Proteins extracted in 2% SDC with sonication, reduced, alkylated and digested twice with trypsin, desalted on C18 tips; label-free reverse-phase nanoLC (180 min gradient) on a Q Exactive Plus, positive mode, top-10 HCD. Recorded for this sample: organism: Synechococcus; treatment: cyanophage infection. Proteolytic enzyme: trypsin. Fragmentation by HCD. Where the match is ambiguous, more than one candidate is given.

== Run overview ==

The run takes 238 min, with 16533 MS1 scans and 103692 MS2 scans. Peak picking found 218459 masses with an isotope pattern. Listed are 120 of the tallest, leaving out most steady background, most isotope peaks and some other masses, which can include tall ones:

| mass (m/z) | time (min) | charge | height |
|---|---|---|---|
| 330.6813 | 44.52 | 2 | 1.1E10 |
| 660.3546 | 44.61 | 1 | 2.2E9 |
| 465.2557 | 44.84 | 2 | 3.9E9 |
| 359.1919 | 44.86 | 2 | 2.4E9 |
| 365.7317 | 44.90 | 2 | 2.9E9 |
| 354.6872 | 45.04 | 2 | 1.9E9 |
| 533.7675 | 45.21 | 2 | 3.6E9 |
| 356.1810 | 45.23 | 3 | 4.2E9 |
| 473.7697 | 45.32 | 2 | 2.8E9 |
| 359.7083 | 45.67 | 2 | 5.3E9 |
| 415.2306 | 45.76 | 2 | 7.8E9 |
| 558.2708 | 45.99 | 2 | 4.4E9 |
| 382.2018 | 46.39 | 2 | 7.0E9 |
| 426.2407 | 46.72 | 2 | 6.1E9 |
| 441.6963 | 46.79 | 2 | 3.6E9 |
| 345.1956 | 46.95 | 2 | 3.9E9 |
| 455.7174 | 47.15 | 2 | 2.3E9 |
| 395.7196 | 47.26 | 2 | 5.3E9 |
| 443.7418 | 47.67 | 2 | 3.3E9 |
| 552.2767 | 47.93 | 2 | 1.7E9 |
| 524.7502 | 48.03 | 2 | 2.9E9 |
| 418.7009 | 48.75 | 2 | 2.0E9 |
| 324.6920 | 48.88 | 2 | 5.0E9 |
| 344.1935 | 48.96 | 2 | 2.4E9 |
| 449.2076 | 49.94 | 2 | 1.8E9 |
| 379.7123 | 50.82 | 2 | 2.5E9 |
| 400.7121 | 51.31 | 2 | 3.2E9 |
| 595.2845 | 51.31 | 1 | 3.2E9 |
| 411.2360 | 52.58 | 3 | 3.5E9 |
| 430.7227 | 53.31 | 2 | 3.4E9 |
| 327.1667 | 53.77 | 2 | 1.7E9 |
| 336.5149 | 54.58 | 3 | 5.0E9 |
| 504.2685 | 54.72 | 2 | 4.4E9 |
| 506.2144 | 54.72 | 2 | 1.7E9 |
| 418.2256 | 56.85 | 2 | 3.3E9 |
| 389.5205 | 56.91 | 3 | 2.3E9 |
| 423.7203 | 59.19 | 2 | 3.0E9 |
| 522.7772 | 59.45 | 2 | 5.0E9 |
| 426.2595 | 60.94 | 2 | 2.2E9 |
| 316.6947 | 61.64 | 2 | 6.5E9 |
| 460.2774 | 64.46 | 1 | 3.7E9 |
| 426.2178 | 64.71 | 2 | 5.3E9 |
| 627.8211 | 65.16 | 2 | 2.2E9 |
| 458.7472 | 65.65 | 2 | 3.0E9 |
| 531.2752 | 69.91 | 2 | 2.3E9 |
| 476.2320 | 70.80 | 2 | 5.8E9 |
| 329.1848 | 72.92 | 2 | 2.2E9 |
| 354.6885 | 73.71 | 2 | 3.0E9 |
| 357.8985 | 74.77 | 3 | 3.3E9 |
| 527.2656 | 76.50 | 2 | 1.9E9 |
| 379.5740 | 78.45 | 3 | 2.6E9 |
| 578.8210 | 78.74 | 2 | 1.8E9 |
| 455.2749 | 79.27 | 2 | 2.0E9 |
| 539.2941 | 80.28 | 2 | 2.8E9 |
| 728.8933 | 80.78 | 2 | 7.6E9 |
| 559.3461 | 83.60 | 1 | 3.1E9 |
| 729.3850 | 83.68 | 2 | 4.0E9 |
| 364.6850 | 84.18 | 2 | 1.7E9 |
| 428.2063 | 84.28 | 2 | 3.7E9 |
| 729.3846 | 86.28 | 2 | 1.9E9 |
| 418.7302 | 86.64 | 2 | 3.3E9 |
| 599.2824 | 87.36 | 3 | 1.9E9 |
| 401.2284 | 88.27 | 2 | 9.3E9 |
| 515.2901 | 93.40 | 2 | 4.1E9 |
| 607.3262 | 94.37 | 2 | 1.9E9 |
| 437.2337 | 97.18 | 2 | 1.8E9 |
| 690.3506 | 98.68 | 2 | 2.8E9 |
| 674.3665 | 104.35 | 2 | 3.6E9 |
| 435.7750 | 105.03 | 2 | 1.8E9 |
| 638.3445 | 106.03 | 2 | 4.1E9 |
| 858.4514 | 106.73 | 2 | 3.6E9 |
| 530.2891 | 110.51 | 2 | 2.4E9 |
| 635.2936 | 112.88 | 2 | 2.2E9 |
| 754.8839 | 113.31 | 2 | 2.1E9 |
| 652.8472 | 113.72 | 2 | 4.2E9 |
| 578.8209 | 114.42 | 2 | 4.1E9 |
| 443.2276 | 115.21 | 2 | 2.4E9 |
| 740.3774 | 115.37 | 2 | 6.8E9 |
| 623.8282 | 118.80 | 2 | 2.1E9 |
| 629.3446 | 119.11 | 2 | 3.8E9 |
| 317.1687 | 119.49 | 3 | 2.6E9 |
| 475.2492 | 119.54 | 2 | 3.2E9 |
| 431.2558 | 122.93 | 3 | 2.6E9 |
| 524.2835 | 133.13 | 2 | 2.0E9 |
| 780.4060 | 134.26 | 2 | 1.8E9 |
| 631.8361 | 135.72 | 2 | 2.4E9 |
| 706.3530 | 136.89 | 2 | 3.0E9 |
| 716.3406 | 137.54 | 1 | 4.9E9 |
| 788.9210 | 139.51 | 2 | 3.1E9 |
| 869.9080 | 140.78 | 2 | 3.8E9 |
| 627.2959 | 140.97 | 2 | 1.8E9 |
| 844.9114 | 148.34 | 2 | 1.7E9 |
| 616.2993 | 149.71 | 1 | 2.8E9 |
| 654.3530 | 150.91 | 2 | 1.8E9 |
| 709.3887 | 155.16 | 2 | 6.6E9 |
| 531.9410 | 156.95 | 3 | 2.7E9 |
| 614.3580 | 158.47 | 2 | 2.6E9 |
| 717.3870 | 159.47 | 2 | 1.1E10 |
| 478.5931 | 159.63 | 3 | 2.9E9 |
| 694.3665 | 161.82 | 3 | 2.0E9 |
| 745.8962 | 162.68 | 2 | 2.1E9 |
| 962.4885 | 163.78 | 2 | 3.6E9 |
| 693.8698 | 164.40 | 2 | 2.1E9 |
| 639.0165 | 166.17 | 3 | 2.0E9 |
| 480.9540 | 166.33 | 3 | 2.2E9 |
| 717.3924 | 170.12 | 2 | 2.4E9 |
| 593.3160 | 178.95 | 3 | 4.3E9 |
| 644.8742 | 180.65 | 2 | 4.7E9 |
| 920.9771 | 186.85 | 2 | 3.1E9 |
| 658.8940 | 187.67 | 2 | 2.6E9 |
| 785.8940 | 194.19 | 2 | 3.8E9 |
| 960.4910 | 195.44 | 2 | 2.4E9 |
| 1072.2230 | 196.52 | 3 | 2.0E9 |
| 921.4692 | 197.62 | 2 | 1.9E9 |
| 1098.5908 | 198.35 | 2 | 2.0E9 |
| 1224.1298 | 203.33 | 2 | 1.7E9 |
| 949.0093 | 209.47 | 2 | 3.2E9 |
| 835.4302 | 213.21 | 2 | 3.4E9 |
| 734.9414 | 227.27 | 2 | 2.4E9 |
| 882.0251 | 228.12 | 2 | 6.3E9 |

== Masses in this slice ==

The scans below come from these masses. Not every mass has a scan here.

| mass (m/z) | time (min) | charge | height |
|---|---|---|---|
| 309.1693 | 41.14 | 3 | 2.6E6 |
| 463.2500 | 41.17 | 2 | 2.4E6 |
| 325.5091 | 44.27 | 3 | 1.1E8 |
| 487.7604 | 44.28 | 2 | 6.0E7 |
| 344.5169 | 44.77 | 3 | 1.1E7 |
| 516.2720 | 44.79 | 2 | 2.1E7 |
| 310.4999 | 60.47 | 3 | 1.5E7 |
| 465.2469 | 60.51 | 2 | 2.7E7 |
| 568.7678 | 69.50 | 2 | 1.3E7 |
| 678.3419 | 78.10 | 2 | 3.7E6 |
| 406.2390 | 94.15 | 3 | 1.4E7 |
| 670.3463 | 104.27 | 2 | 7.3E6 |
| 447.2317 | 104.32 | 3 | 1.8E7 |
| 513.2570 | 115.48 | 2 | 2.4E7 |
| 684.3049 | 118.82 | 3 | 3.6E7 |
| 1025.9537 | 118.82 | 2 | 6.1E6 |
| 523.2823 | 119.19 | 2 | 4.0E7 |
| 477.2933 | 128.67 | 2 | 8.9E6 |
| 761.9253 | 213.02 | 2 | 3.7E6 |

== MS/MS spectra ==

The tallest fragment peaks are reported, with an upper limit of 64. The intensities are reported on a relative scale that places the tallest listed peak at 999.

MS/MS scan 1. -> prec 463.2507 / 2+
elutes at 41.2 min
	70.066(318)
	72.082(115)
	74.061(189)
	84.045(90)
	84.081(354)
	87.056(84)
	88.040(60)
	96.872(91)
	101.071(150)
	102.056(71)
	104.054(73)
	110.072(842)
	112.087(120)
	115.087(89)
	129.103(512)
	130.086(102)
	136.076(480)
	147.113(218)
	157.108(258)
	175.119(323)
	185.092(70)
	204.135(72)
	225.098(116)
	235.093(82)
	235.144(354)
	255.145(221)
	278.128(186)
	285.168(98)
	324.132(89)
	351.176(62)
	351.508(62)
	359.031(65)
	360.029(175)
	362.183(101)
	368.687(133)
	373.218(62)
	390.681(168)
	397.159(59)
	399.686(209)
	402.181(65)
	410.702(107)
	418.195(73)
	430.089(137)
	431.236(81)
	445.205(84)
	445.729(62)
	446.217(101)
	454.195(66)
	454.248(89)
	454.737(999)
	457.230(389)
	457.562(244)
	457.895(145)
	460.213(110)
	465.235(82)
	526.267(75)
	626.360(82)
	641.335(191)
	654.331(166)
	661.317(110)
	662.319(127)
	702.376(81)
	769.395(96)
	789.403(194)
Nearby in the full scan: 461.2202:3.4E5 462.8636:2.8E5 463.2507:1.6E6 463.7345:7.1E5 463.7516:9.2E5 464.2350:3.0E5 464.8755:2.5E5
Suggested sequence: RQPGSQPR, probability 0.98
What each peak is: Imm-P at 70.066 | Imm-Q-NH3 at 84.045 | Imm-Q at 101.071 | Imm-R-NH3 at 112.087 | y1-H2O at 157.108 | y1 at 175.119 | y2-NH3 at 255.145 | b2 at 285.168 | precursor-H2O^2 at 454.248 | precursor-NH3^2 at 454.737 | b5 at 526.267 | y6 at 641.335 | b6 at 654.331 | y7 at 769.395

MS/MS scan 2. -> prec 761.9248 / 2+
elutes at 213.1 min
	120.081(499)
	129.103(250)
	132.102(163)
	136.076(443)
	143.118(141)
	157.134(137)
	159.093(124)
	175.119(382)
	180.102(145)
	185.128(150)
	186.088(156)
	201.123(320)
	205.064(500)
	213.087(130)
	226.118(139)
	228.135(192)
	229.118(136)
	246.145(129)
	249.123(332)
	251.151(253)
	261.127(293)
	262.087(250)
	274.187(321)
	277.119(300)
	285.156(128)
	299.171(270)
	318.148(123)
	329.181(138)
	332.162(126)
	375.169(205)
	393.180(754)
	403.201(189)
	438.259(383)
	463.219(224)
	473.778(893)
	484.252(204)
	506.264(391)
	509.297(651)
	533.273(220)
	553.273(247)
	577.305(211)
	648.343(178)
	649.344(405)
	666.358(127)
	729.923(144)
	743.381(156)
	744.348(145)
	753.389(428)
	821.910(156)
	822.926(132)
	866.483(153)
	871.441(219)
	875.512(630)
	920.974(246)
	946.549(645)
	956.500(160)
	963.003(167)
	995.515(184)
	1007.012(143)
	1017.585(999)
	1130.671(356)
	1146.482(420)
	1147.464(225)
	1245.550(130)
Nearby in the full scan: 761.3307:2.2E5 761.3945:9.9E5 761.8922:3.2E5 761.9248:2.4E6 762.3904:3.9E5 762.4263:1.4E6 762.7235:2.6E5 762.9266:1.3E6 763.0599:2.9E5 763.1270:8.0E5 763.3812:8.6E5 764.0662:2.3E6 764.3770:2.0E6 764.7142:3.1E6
Suggested sequence: LHAQQALLAALM[+15.9949]GGL, probability 0.99
What each peak is: y1 at 132.102 | y3-H2O at 228.135 | y3 at 246.145 | b2 at 251.151 | M[+15.9949]GG internal at 262.087 | LM[+15.9949]G internal at 318.148 | y4-CH4SO at 329.181 | ALM[+15.9949] internal at 332.162 | y4-H2O at 375.169 | y4 at 393.180 | AALM[+15.9949] internal at 403.201 | b8^2 at 438.259 | b9^2 at 473.778 | y5 at 506.264 | b10^2 at 509.297 | y6 at 577.305 | y7 at 648.343 | b6 at 649.344 | precursor-CH4SO^2 at 729.923 | b8 at 875.512 | b9 at 946.549 | b10 at 1017.585 | b11 at 1130.671

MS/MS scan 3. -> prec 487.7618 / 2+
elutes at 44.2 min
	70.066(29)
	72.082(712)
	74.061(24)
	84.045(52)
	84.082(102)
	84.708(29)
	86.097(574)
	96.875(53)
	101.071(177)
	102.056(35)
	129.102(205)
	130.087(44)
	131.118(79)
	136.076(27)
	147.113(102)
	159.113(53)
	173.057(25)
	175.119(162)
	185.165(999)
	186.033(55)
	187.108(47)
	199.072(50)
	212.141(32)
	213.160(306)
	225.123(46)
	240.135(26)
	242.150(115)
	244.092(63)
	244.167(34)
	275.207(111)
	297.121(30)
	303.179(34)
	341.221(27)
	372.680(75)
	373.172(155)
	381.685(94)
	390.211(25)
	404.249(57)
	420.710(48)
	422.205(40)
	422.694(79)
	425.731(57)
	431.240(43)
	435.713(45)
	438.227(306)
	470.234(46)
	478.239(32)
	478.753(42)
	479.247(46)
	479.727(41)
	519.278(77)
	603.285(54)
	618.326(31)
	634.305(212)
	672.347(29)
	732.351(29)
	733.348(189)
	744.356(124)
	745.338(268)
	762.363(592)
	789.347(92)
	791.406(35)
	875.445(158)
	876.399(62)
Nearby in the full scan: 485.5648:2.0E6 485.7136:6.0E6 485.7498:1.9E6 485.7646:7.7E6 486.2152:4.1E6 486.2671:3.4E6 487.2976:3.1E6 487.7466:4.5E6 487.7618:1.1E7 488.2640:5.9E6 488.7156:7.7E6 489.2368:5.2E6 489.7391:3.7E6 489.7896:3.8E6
Suggested sequence: VLQDDEKK, probability 0.99
What each peak is: Imm-V at 72.082 | Imm-E-H2O at 84.045 | Imm-K-NH3 at 84.082 | Imm-L/I at 86.097 | Imm-Q at 101.071 | Imm-E at 102.056 | y1-H2O at 129.102 | y1-NH3 at 130.087 | y1 at 147.113 | a2 at 185.165 | b2 at 213.160 | LQ internal at 242.150 | QD internal at 244.092 | y2 at 275.207 | b3 at 341.221 | y6-H2O^2 at 372.680 | y6-NH3^2 at 373.172 | y6^2 at 381.685 | y3 at 404.249 | y7^2 at 438.227 | precursor-H2O^2 at 478.753 | precursor-NH3^2 at 479.247 | y4 at 519.278 | y5 at 634.305 | y6-H2O at 744.356 | y6-NH3 at 745.338 | y6 at 762.363 | y7 at 875.445

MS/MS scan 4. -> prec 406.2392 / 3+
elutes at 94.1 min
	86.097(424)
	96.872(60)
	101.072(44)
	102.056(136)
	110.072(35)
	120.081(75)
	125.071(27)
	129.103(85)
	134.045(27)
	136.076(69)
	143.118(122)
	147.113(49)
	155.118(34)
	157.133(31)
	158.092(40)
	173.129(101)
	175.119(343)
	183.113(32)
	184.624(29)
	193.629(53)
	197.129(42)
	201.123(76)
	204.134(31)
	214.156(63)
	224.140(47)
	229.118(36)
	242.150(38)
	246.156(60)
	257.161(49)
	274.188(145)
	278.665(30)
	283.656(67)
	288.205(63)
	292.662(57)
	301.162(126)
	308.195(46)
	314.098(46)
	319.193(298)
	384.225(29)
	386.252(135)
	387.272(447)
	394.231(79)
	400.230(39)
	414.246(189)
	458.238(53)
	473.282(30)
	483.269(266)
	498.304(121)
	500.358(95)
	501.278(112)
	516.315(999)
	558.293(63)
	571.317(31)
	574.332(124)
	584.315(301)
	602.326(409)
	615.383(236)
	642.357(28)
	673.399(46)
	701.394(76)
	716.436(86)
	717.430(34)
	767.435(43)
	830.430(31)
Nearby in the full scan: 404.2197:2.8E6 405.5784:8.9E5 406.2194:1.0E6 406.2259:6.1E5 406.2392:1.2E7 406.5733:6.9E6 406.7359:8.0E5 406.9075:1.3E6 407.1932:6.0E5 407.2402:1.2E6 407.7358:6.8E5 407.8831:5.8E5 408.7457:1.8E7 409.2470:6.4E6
Suggested sequence: RGSISTVELVR, probability 0.99
What each peak is: Imm-L/I at 86.097 | Imm-E at 102.056 | y1-NH3 at 158.092 | SI-CO internal at 173.129 | y1 at 175.119 | SI-H2O internal at 183.113 | SI internal at 201.123 | VE internal at 229.118 | y2-NH3 at 257.161 | y2 at 274.188 | b6-H2O^2 at 292.662 | b3 at 301.162 | y5^2 at 308.195 | a4 at 386.252 | y3 at 387.272 | precursor-H2O^3 at 400.230 | b4 at 414.246 | a5 at 473.282 | b5-H2O at 483.269 | y4-H2O at 498.304 | b5 at 501.278 | y4 at 516.315 | a6 at 574.332 | b6-H2O at 584.315 | b6 at 602.326 | y5 at 615.383 | a7 at 673.399 | b7 at 701.394 | y6 at 716.436 | b8 at 830.430

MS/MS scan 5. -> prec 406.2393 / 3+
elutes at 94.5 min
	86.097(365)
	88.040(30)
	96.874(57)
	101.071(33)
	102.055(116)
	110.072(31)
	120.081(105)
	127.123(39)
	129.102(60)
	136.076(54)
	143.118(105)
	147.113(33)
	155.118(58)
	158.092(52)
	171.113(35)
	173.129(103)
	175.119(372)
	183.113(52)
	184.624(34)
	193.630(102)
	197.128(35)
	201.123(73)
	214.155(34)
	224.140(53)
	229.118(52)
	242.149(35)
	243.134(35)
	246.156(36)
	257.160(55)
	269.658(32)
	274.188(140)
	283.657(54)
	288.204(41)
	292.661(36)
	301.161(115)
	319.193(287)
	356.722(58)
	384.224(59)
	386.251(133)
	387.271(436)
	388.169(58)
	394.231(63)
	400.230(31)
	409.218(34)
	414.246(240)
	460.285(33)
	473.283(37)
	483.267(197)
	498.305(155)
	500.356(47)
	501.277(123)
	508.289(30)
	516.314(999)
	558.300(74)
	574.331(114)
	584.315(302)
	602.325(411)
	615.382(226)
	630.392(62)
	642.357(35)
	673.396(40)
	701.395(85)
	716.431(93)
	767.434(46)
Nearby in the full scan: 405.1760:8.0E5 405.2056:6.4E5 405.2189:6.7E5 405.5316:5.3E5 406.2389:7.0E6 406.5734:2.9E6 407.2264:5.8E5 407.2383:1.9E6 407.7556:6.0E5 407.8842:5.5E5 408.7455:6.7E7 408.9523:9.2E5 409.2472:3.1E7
Same precursor as scan 4 and at about the same time. The peaks in common include that scan's b6, b7, y1, y2, y3, y4, y5 and y6.
Suggested sequence: RGSISTVELVR, probability 0.99
What each peak is: Imm-L/I at 86.097 | Imm-E at 102.055 | y1-NH3 at 158.092 | SI-CO internal at 173.129 | y1 at 175.119 | SI-H2O internal at 183.113 | SI internal at 201.123 | VE internal at 229.118 | EL internal at 243.134 | y2-NH3 at 257.160 | y2 at 274.188 | b6-H2O^2 at 292.661 | b3 at 301.161 | a4 at 386.251 | y3 at 387.271 | b4 at 414.246 | a5 at 473.283 | b5-H2O at 483.267 | y4-H2O at 498.305 | b5 at 501.277 | y4 at 516.314 | a6 at 574.331 | b6-H2O at 584.315 | b6 at 602.325 | y5 at 615.382 | a7 at 673.396 | b7 at 701.395 | y6 at 716.431

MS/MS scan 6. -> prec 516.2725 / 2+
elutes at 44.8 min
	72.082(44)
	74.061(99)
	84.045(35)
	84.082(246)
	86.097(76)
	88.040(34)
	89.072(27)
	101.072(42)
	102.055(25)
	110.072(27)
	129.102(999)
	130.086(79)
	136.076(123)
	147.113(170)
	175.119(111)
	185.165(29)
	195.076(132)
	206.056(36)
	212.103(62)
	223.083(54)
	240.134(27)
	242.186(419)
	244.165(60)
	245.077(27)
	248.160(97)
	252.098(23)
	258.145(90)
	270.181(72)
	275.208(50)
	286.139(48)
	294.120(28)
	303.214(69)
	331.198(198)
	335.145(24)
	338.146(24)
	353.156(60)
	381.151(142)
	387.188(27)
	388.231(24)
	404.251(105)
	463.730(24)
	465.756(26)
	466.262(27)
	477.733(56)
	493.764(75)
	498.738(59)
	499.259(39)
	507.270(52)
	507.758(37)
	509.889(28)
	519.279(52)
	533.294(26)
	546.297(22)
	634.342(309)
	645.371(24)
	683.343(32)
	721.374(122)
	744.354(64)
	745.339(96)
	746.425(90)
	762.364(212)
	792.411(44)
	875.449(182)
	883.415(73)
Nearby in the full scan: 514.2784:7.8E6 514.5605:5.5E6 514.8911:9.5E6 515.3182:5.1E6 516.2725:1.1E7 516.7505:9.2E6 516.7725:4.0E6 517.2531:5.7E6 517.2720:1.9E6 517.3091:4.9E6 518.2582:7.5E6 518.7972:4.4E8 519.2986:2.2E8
Relative to scan 3, this peptide measures about 57.02 Da heavier. Shared peaks include that scan's y1, y2, y3, y4, y6 and y7. Moved by the same mass: that scan's b2 to 270.181.
Suggested sequence: [+57.0215]-VLQDDEKK, probability 0.85
What each peak is: Imm-V at 72.082 | Imm-E-H2O at 84.045 | Imm-K-NH3 at 84.082 | Imm-L/I at 86.097 | Imm-D at 88.040 | Imm-Q at 101.072 | Imm-E at 102.055 | a1 at 129.102 | y1-NH3 at 130.086 | y1 at 147.113 | EK-H2O internal at 240.134 | a2 at 242.186 | DE internal at 245.077 | EK internal at 258.145 | b2 at 270.181 | y2 at 275.208 | y3 at 404.251 | precursor-H2O^2 at 507.270 | precursor-NH3^2 at 507.758 | y4 at 519.279 | y6-H2O at 744.354 | y6-NH3 at 745.339 | y6 at 762.364 | y7 at 875.449

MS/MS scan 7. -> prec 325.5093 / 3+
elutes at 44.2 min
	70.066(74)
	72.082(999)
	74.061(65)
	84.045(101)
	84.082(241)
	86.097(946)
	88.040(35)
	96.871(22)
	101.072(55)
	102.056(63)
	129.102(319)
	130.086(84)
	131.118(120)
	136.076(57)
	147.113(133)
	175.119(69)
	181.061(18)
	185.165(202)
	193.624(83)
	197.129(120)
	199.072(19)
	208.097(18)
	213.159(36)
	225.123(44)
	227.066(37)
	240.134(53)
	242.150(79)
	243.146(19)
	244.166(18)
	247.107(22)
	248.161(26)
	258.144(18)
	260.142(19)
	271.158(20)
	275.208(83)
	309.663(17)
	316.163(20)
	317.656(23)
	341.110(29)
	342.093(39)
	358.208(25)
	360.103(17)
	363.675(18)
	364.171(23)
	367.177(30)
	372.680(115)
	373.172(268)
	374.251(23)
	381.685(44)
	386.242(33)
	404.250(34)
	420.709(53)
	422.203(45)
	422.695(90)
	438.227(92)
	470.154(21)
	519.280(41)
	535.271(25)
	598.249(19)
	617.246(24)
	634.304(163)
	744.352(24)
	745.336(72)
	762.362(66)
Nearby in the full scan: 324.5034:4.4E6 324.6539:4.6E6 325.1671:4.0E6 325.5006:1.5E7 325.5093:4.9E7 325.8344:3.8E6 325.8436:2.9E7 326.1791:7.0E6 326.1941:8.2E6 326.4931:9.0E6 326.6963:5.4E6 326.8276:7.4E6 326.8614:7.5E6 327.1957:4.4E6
The same neutral mass as scan 3, in a different charge state and at about the same time. Shared peaks include scan 3's y1, y2, y3, y4, y5, y6, y6^2 and y7^2.
Suggested sequence: VLQDDEKK, probability 0.99
What each peak is: Imm-V at 72.082 | y1^2 at 74.061 | Imm-E-H2O at 84.045 | Imm-K-NH3 at 84.082 | Imm-L/I at 86.097 | Imm-D at 88.040 | Imm-Q at 101.072 | Imm-E at 102.056 | y1-H2O at 129.102 | y1-NH3 at 130.086 | y1 at 147.113 | a2 at 185.165 | y3-H2O^2 at 193.624 | b2 at 213.159 | EK-H2O internal at 240.134 | LQ internal at 242.150 | EK internal at 258.144 | y4^2 at 260.142 | y2 at 275.208 | y5^2 at 317.656 | DDE-H2O internal at 342.093 | DDE internal at 360.103 | y6-H2O^2 at 372.680 | y6-NH3^2 at 373.172 | y6^2 at 381.685 | y3-H2O at 386.242 | y3 at 404.250 | y7^2 at 438.227 | y4 at 519.280 | y5 at 634.304 | y6-H2O at 744.352 | y6-NH3 at 745.336 | y6 at 762.362

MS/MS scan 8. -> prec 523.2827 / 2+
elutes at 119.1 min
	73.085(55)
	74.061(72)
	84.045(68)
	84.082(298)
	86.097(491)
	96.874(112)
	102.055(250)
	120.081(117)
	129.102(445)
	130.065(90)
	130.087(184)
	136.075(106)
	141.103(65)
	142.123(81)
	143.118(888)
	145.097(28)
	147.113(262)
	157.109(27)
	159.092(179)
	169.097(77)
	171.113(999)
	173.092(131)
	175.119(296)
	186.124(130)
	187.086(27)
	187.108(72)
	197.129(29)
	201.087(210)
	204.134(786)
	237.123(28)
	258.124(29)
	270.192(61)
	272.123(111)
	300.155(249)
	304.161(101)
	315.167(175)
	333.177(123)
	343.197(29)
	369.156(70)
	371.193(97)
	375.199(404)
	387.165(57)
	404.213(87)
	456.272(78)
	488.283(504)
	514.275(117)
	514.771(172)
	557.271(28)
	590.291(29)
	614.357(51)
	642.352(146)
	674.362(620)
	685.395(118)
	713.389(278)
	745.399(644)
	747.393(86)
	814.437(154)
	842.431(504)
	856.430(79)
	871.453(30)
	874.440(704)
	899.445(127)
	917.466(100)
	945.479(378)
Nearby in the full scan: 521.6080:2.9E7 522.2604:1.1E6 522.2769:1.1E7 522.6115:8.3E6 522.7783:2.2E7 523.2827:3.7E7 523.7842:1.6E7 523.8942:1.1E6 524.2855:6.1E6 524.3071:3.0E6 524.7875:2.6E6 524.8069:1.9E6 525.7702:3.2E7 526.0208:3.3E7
Suggested sequence: RLWWAEGK, probability 0.99
What each peak is: Imm-E-H2O at 84.045 | Imm-K-NH3 at 84.082 | Imm-L/I at 86.097 | Imm-E at 102.055 | y1-H2O at 129.102 | y1-NH3 at 130.087 | y1 at 147.113 | Imm-W at 159.092 | y2-H2O at 186.124 | y2-NH3 at 187.108 | y2 at 204.134 | b2 at 270.192 | y3-H2O at 315.167 | y3 at 333.177 | WAE-H2O internal at 369.156 | WAE internal at 387.165 | y4 at 404.213 | b3 at 456.272 | precursor-H2O^2 at 514.275 | precursor-NH3^2 at 514.771 | y5 at 590.291 | a4 at 614.357 | b4 at 642.352 | a5 at 685.395 | b5 at 713.389 | a6 at 814.437 | b6 at 842.431 | y7-H2O at 871.453 | b7 at 899.445

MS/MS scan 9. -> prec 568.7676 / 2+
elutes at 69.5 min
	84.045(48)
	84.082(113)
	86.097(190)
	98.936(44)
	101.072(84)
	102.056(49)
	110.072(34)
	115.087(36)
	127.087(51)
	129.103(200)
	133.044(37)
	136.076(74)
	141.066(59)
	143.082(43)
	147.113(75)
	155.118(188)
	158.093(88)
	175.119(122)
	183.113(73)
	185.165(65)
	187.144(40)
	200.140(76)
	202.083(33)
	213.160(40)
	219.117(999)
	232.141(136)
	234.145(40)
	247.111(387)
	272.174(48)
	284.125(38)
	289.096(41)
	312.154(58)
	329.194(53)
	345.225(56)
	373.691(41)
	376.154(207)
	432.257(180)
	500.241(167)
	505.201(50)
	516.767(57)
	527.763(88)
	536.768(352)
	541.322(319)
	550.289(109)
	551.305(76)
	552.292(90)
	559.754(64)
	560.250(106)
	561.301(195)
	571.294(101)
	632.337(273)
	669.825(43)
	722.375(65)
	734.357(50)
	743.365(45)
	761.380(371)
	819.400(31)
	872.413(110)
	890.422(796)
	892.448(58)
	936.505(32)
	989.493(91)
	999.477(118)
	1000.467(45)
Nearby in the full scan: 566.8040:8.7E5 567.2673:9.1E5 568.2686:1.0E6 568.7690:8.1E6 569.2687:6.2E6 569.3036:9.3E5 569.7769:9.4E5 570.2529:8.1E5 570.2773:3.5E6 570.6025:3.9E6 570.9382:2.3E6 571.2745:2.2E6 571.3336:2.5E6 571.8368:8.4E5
Suggested sequence: M[+15.9949]VEEAESLGR, probability 0.99
What each peak is: Imm-E-H2O at 84.045 | Imm-L/I at 86.097 | Imm-E at 102.056 | y1-NH3 at 158.093 | y1 at 175.119 | b2-CH4SO at 183.113 | a2 at 219.117 | y2 at 232.141 | b2 at 247.111 | b3-CH4SO at 312.154 | y3 at 345.225 | b3 at 376.154 | y4 at 432.257 | b4 at 505.201 | precursor-CH4SO^2 at 536.768 | precursor-NH3^2 at 560.250 | y5 at 561.301 | y6 at 632.337 | y7-H2O at 743.365 | y7 at 761.380 | y8-H2O at 872.413 | y8 at 890.422 | y9 at 989.493

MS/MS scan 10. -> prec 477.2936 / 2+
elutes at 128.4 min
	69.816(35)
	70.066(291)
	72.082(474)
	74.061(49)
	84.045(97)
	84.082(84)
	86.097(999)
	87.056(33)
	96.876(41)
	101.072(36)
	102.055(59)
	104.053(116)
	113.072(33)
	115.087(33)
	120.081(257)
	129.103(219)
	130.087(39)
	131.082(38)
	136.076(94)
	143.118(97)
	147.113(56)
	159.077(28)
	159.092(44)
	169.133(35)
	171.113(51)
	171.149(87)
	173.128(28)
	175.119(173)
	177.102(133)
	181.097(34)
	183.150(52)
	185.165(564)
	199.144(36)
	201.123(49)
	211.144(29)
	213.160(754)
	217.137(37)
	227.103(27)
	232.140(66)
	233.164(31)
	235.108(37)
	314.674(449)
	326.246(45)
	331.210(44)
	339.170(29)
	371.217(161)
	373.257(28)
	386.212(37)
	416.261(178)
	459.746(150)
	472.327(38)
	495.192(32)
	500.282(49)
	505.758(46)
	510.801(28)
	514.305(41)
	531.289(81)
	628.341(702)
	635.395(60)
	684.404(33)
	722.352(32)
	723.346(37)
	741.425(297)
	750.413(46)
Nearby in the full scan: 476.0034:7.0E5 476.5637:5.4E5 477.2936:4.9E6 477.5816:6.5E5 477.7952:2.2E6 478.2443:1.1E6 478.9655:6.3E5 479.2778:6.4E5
Suggested sequence: LVLPDGAIR, probability 0.99
What each peak is: Imm-P at 70.066 | Imm-V at 72.082 | Imm-L/I at 86.097 | y1 at 175.119 | LP-CO internal at 183.150 | a2 at 185.165 | LP internal at 211.144 | b2 at 213.160 | y6^2 at 314.674 | b3 at 326.246 | y7^2 at 371.217 | y4 at 416.261 | y5 at 531.289 | y6 at 628.341 | y7 at 741.425

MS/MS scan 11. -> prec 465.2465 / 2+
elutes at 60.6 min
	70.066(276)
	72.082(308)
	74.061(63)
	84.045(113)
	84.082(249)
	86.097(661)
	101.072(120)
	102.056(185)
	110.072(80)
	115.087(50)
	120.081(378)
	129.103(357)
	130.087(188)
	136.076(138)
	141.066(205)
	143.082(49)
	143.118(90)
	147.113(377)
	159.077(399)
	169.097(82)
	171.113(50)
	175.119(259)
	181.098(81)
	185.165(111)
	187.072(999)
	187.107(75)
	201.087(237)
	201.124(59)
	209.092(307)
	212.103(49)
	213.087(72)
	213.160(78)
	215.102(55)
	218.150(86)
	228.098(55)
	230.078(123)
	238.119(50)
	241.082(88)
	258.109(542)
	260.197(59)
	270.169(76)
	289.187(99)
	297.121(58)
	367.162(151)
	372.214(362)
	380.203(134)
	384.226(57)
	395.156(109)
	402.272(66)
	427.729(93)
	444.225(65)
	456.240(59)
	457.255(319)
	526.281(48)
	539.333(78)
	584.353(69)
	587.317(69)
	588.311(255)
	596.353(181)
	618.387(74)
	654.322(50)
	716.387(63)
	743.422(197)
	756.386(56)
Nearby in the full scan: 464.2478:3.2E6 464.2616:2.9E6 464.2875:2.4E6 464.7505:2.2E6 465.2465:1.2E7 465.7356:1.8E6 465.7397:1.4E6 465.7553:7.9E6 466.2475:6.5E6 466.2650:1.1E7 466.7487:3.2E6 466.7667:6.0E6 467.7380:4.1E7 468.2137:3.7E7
Suggested sequence: GEFGHIAAK, probability 0.99
What each peak is: Imm-E-H2O at 84.045 | Imm-K-NH3 at 84.082 | Imm-L/I at 86.097 | Imm-E at 102.056 | Imm-H at 110.072 | AA-CO internal at 115.087 | Imm-F at 120.081 | y1-H2O at 129.103 | y1-NH3 at 130.087 | AA internal at 143.082 | y1 at 147.113 | a2 at 159.077 | b2 at 187.072 | y2-NH3 at 201.124 | y2 at 218.150 | y5^2 at 270.169 | y3 at 289.187 | y7^2 at 372.214 | y4 at 402.272 | y8-H2O^2 at 427.729 | precursor-H2O^2 at 456.240 | y5 at 539.333 | y6 at 596.353 | y7 at 743.422

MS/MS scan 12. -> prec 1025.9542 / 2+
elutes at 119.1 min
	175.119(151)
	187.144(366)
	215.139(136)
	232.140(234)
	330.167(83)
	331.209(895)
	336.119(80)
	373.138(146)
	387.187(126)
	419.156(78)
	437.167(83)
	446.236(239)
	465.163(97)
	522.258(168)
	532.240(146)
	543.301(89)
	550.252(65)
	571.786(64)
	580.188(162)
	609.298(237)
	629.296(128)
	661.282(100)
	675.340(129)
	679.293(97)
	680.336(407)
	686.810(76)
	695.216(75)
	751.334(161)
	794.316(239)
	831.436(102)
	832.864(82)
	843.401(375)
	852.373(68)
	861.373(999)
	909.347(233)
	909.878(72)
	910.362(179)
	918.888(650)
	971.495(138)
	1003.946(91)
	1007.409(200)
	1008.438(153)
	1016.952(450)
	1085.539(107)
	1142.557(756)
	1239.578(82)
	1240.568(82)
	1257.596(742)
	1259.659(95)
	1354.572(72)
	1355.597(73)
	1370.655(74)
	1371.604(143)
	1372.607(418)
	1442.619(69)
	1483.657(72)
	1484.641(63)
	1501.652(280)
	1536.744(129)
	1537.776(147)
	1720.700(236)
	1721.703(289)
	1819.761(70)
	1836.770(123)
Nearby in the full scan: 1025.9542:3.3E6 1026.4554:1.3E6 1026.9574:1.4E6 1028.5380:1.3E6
Suggested sequence: TIDGYEDN[+0.9840]GNKYAYDVGR, probability 0.99
What each peak is: y1 at 175.119 | a2 at 187.144 | b2 at 215.139 | y2 at 232.140 | b3 at 330.167 | y3 at 331.209 | DGY internal at 336.119 | b4 at 387.187 | y4 at 446.236 | DGYE internal at 465.163 | a5 at 522.258 | b5-H2O at 532.240 | b5 at 550.252 | y10^2 at 571.786 | y5 at 609.298 | y11^2 at 629.296 | b6-H2O at 661.282 | b6 at 679.293 | y6 at 680.336 | y12^2 at 686.810 | y13^2 at 751.334 | b7 at 794.316 | y14^2 at 832.864 | y7 at 843.401 | y15-H2O^2 at 852.373 | y15^2 at 861.373 | b8 at 909.347 | y16-H2O^2 at 909.878 | y16^2 at 918.888 | y8 at 971.495 | precursor-H2O^2 at 1016.952 | y9 at 1085.539 | y10 at 1142.557 | y11-H2O at 1239.578 | y11-NH3 at 1240.568 | y11 at 1257.596 | y12-NH3 at 1355.597 | y12 at 1372.607 | b13 at 1442.619 | y13-H2O at 1483.657 | y13-NH3 at 1484.641 | y13 at 1501.652 | b15 at 1720.700 | b15 iso1 at 1721.703 | b16 at 1819.761 | y16 at 1836.770

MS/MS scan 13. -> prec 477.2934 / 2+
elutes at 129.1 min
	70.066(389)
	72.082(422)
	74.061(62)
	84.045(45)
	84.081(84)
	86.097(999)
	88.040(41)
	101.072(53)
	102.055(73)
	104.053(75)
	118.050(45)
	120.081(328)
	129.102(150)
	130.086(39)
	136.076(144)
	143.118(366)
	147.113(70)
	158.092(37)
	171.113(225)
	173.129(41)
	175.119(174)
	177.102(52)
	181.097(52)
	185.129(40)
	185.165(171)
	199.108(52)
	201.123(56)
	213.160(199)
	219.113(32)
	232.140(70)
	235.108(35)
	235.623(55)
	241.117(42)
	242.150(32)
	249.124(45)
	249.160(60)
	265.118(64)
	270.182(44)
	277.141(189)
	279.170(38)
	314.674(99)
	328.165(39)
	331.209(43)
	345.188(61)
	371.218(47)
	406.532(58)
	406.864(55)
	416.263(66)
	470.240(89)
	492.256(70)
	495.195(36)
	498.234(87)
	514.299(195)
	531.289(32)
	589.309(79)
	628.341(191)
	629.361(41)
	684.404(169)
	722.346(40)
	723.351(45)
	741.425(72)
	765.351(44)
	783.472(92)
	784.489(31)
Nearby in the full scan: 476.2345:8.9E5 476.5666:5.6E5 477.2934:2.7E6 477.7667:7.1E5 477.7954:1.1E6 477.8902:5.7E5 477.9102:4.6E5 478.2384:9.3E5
Same precursor as scan 10. Shared peaks include scan 10's b2, y1, y4, y5, y6, y6^2, y7 and y7^2.
Suggested sequence: LVLPDGAIR, probability 0.98
What each peak is: Imm-P at 70.066 | Imm-V at 72.082 | Imm-L/I at 86.097 | Imm-D at 88.040 | y1-NH3 at 158.092 | y1 at 175.119 | AI internal at 185.129 | a2 at 185.165 | b2 at 213.160 | GAI internal at 242.150 | y6^2 at 314.674 | y7^2 at 371.218 | y4 at 416.263 | y5 at 531.289 | y6 at 628.341 | y7 at 741.425

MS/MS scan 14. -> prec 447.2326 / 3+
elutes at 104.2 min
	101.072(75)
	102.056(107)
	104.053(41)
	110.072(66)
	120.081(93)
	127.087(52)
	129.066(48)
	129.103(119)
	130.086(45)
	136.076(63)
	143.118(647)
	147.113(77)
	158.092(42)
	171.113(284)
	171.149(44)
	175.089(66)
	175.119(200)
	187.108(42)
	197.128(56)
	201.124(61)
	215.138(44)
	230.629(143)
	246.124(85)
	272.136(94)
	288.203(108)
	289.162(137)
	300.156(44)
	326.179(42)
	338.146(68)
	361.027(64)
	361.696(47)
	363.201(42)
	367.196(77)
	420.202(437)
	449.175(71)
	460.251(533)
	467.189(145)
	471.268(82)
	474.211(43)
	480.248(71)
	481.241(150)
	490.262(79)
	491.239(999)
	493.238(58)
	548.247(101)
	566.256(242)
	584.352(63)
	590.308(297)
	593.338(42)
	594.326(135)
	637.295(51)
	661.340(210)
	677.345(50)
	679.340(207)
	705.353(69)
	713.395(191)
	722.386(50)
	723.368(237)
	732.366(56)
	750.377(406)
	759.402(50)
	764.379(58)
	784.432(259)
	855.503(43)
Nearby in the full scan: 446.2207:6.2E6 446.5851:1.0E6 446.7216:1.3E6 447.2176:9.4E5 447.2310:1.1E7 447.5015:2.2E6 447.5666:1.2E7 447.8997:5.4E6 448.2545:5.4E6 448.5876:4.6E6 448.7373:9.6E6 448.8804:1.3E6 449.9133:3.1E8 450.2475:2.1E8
Suggested sequence: EAHEVLAVAMNR, probability 0.99
What each peak is: a1 at 102.056 | Imm-M at 104.053 | Imm-H at 110.072 | AV-CO internal at 143.118 | y1-NH3 at 158.092 | AV internal at 171.113 | y1 at 175.119 | y4^2 at 246.124 | y2-NH3 at 272.136 | y2 at 289.162 | b3 at 338.146 | y3 at 420.202 | b4-H2O at 449.175 | b4 at 467.189 | y4-NH3 at 474.211 | y4 at 491.239 | b5-H2O at 548.247 | b5 at 566.256 | y5 at 590.308 | y6 at 661.340 | b6 at 679.340 | a7 at 722.386 | b7-H2O at 732.366 | b7 at 750.377

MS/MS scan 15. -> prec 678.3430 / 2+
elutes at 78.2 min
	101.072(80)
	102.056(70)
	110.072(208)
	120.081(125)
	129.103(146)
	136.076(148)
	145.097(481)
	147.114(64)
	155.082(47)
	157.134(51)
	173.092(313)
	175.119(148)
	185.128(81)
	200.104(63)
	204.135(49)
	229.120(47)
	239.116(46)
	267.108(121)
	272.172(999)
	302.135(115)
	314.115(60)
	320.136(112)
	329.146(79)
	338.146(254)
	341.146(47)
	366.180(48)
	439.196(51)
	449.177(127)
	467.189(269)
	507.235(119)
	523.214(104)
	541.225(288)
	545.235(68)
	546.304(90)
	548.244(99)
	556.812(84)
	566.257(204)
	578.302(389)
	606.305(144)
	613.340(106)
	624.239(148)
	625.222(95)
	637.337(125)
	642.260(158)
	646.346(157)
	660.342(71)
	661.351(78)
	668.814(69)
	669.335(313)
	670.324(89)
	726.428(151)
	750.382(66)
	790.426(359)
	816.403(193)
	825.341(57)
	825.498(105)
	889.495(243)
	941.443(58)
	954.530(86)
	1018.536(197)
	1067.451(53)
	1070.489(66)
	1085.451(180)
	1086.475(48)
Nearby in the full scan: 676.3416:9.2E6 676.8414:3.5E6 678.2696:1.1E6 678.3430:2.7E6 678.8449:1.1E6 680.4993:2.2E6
Against scan 14, this peptide measures about 16.00 Da heavier. The peaks in common include scan 14's b3, b4, b5, b7 and y1. Moved by the same mass: that scan's y4 to 507.235, y5 to 606.305.
Suggested sequence: EAHEVLAVAM[+15.9949]NR, probability 0.99
What each peak is: a1 at 102.056 | Imm-H at 110.072 | a2 at 173.092 | y1 at 175.119 | b3-H2O at 320.136 | b3 at 338.146 | HEV internal at 366.180 | a4 at 439.196 | b4-H2O at 449.177 | b4 at 467.189 | y4 at 507.235 | y10-CH4SO^2 at 546.304 | b5-H2O at 548.244 | b5 at 566.257 | y10^2 at 578.302 | y5 at 606.305 | y6-CH4SO at 613.340 | precursor-CH4SO^2 at 646.346 | precursor-H2O^2 at 669.335 | y7-CH4SO at 726.428 | b7 at 750.382 | y7 at 790.426 | y8-CH4SO at 825.498 | y8 at 889.495 | y9 at 1018.536

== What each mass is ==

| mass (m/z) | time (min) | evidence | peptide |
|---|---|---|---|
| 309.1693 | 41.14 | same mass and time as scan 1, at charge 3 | RQPGSQPR |
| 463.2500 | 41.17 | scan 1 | RQPGSQPR |
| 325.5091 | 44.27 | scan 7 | VLQDDEKK |
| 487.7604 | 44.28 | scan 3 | VLQDDEKK |
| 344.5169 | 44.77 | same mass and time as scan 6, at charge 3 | [+57.0215]-VLQDDEKK |
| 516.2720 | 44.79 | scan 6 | [+57.0215]-VLQDDEKK |
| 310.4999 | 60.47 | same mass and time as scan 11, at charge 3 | GEFGHIAAK |
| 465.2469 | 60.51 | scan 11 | GEFGHIAAK |
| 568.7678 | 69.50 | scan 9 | M[+15.9949]VEEAESLGR |
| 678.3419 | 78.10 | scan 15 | EAHEVLAVAM[+15.9949]NR |
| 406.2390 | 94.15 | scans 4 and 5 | RGSISTVELVR |
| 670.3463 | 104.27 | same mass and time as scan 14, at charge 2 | EAHEVLAVAMNR |
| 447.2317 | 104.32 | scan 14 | EAHEVLAVAMNR |
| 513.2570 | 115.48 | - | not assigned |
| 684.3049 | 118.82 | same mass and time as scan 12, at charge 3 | TIDGYEDN[+0.9840]GNKYAYDVGR |
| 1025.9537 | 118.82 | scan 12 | TIDGYEDN[+0.9840]GNKYAYDVGR |
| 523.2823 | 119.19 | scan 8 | RLWWAEGK |
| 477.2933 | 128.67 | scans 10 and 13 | LVLPDGAIR |
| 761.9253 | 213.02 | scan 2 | LHAQQALLAALM[+15.9949]GGL |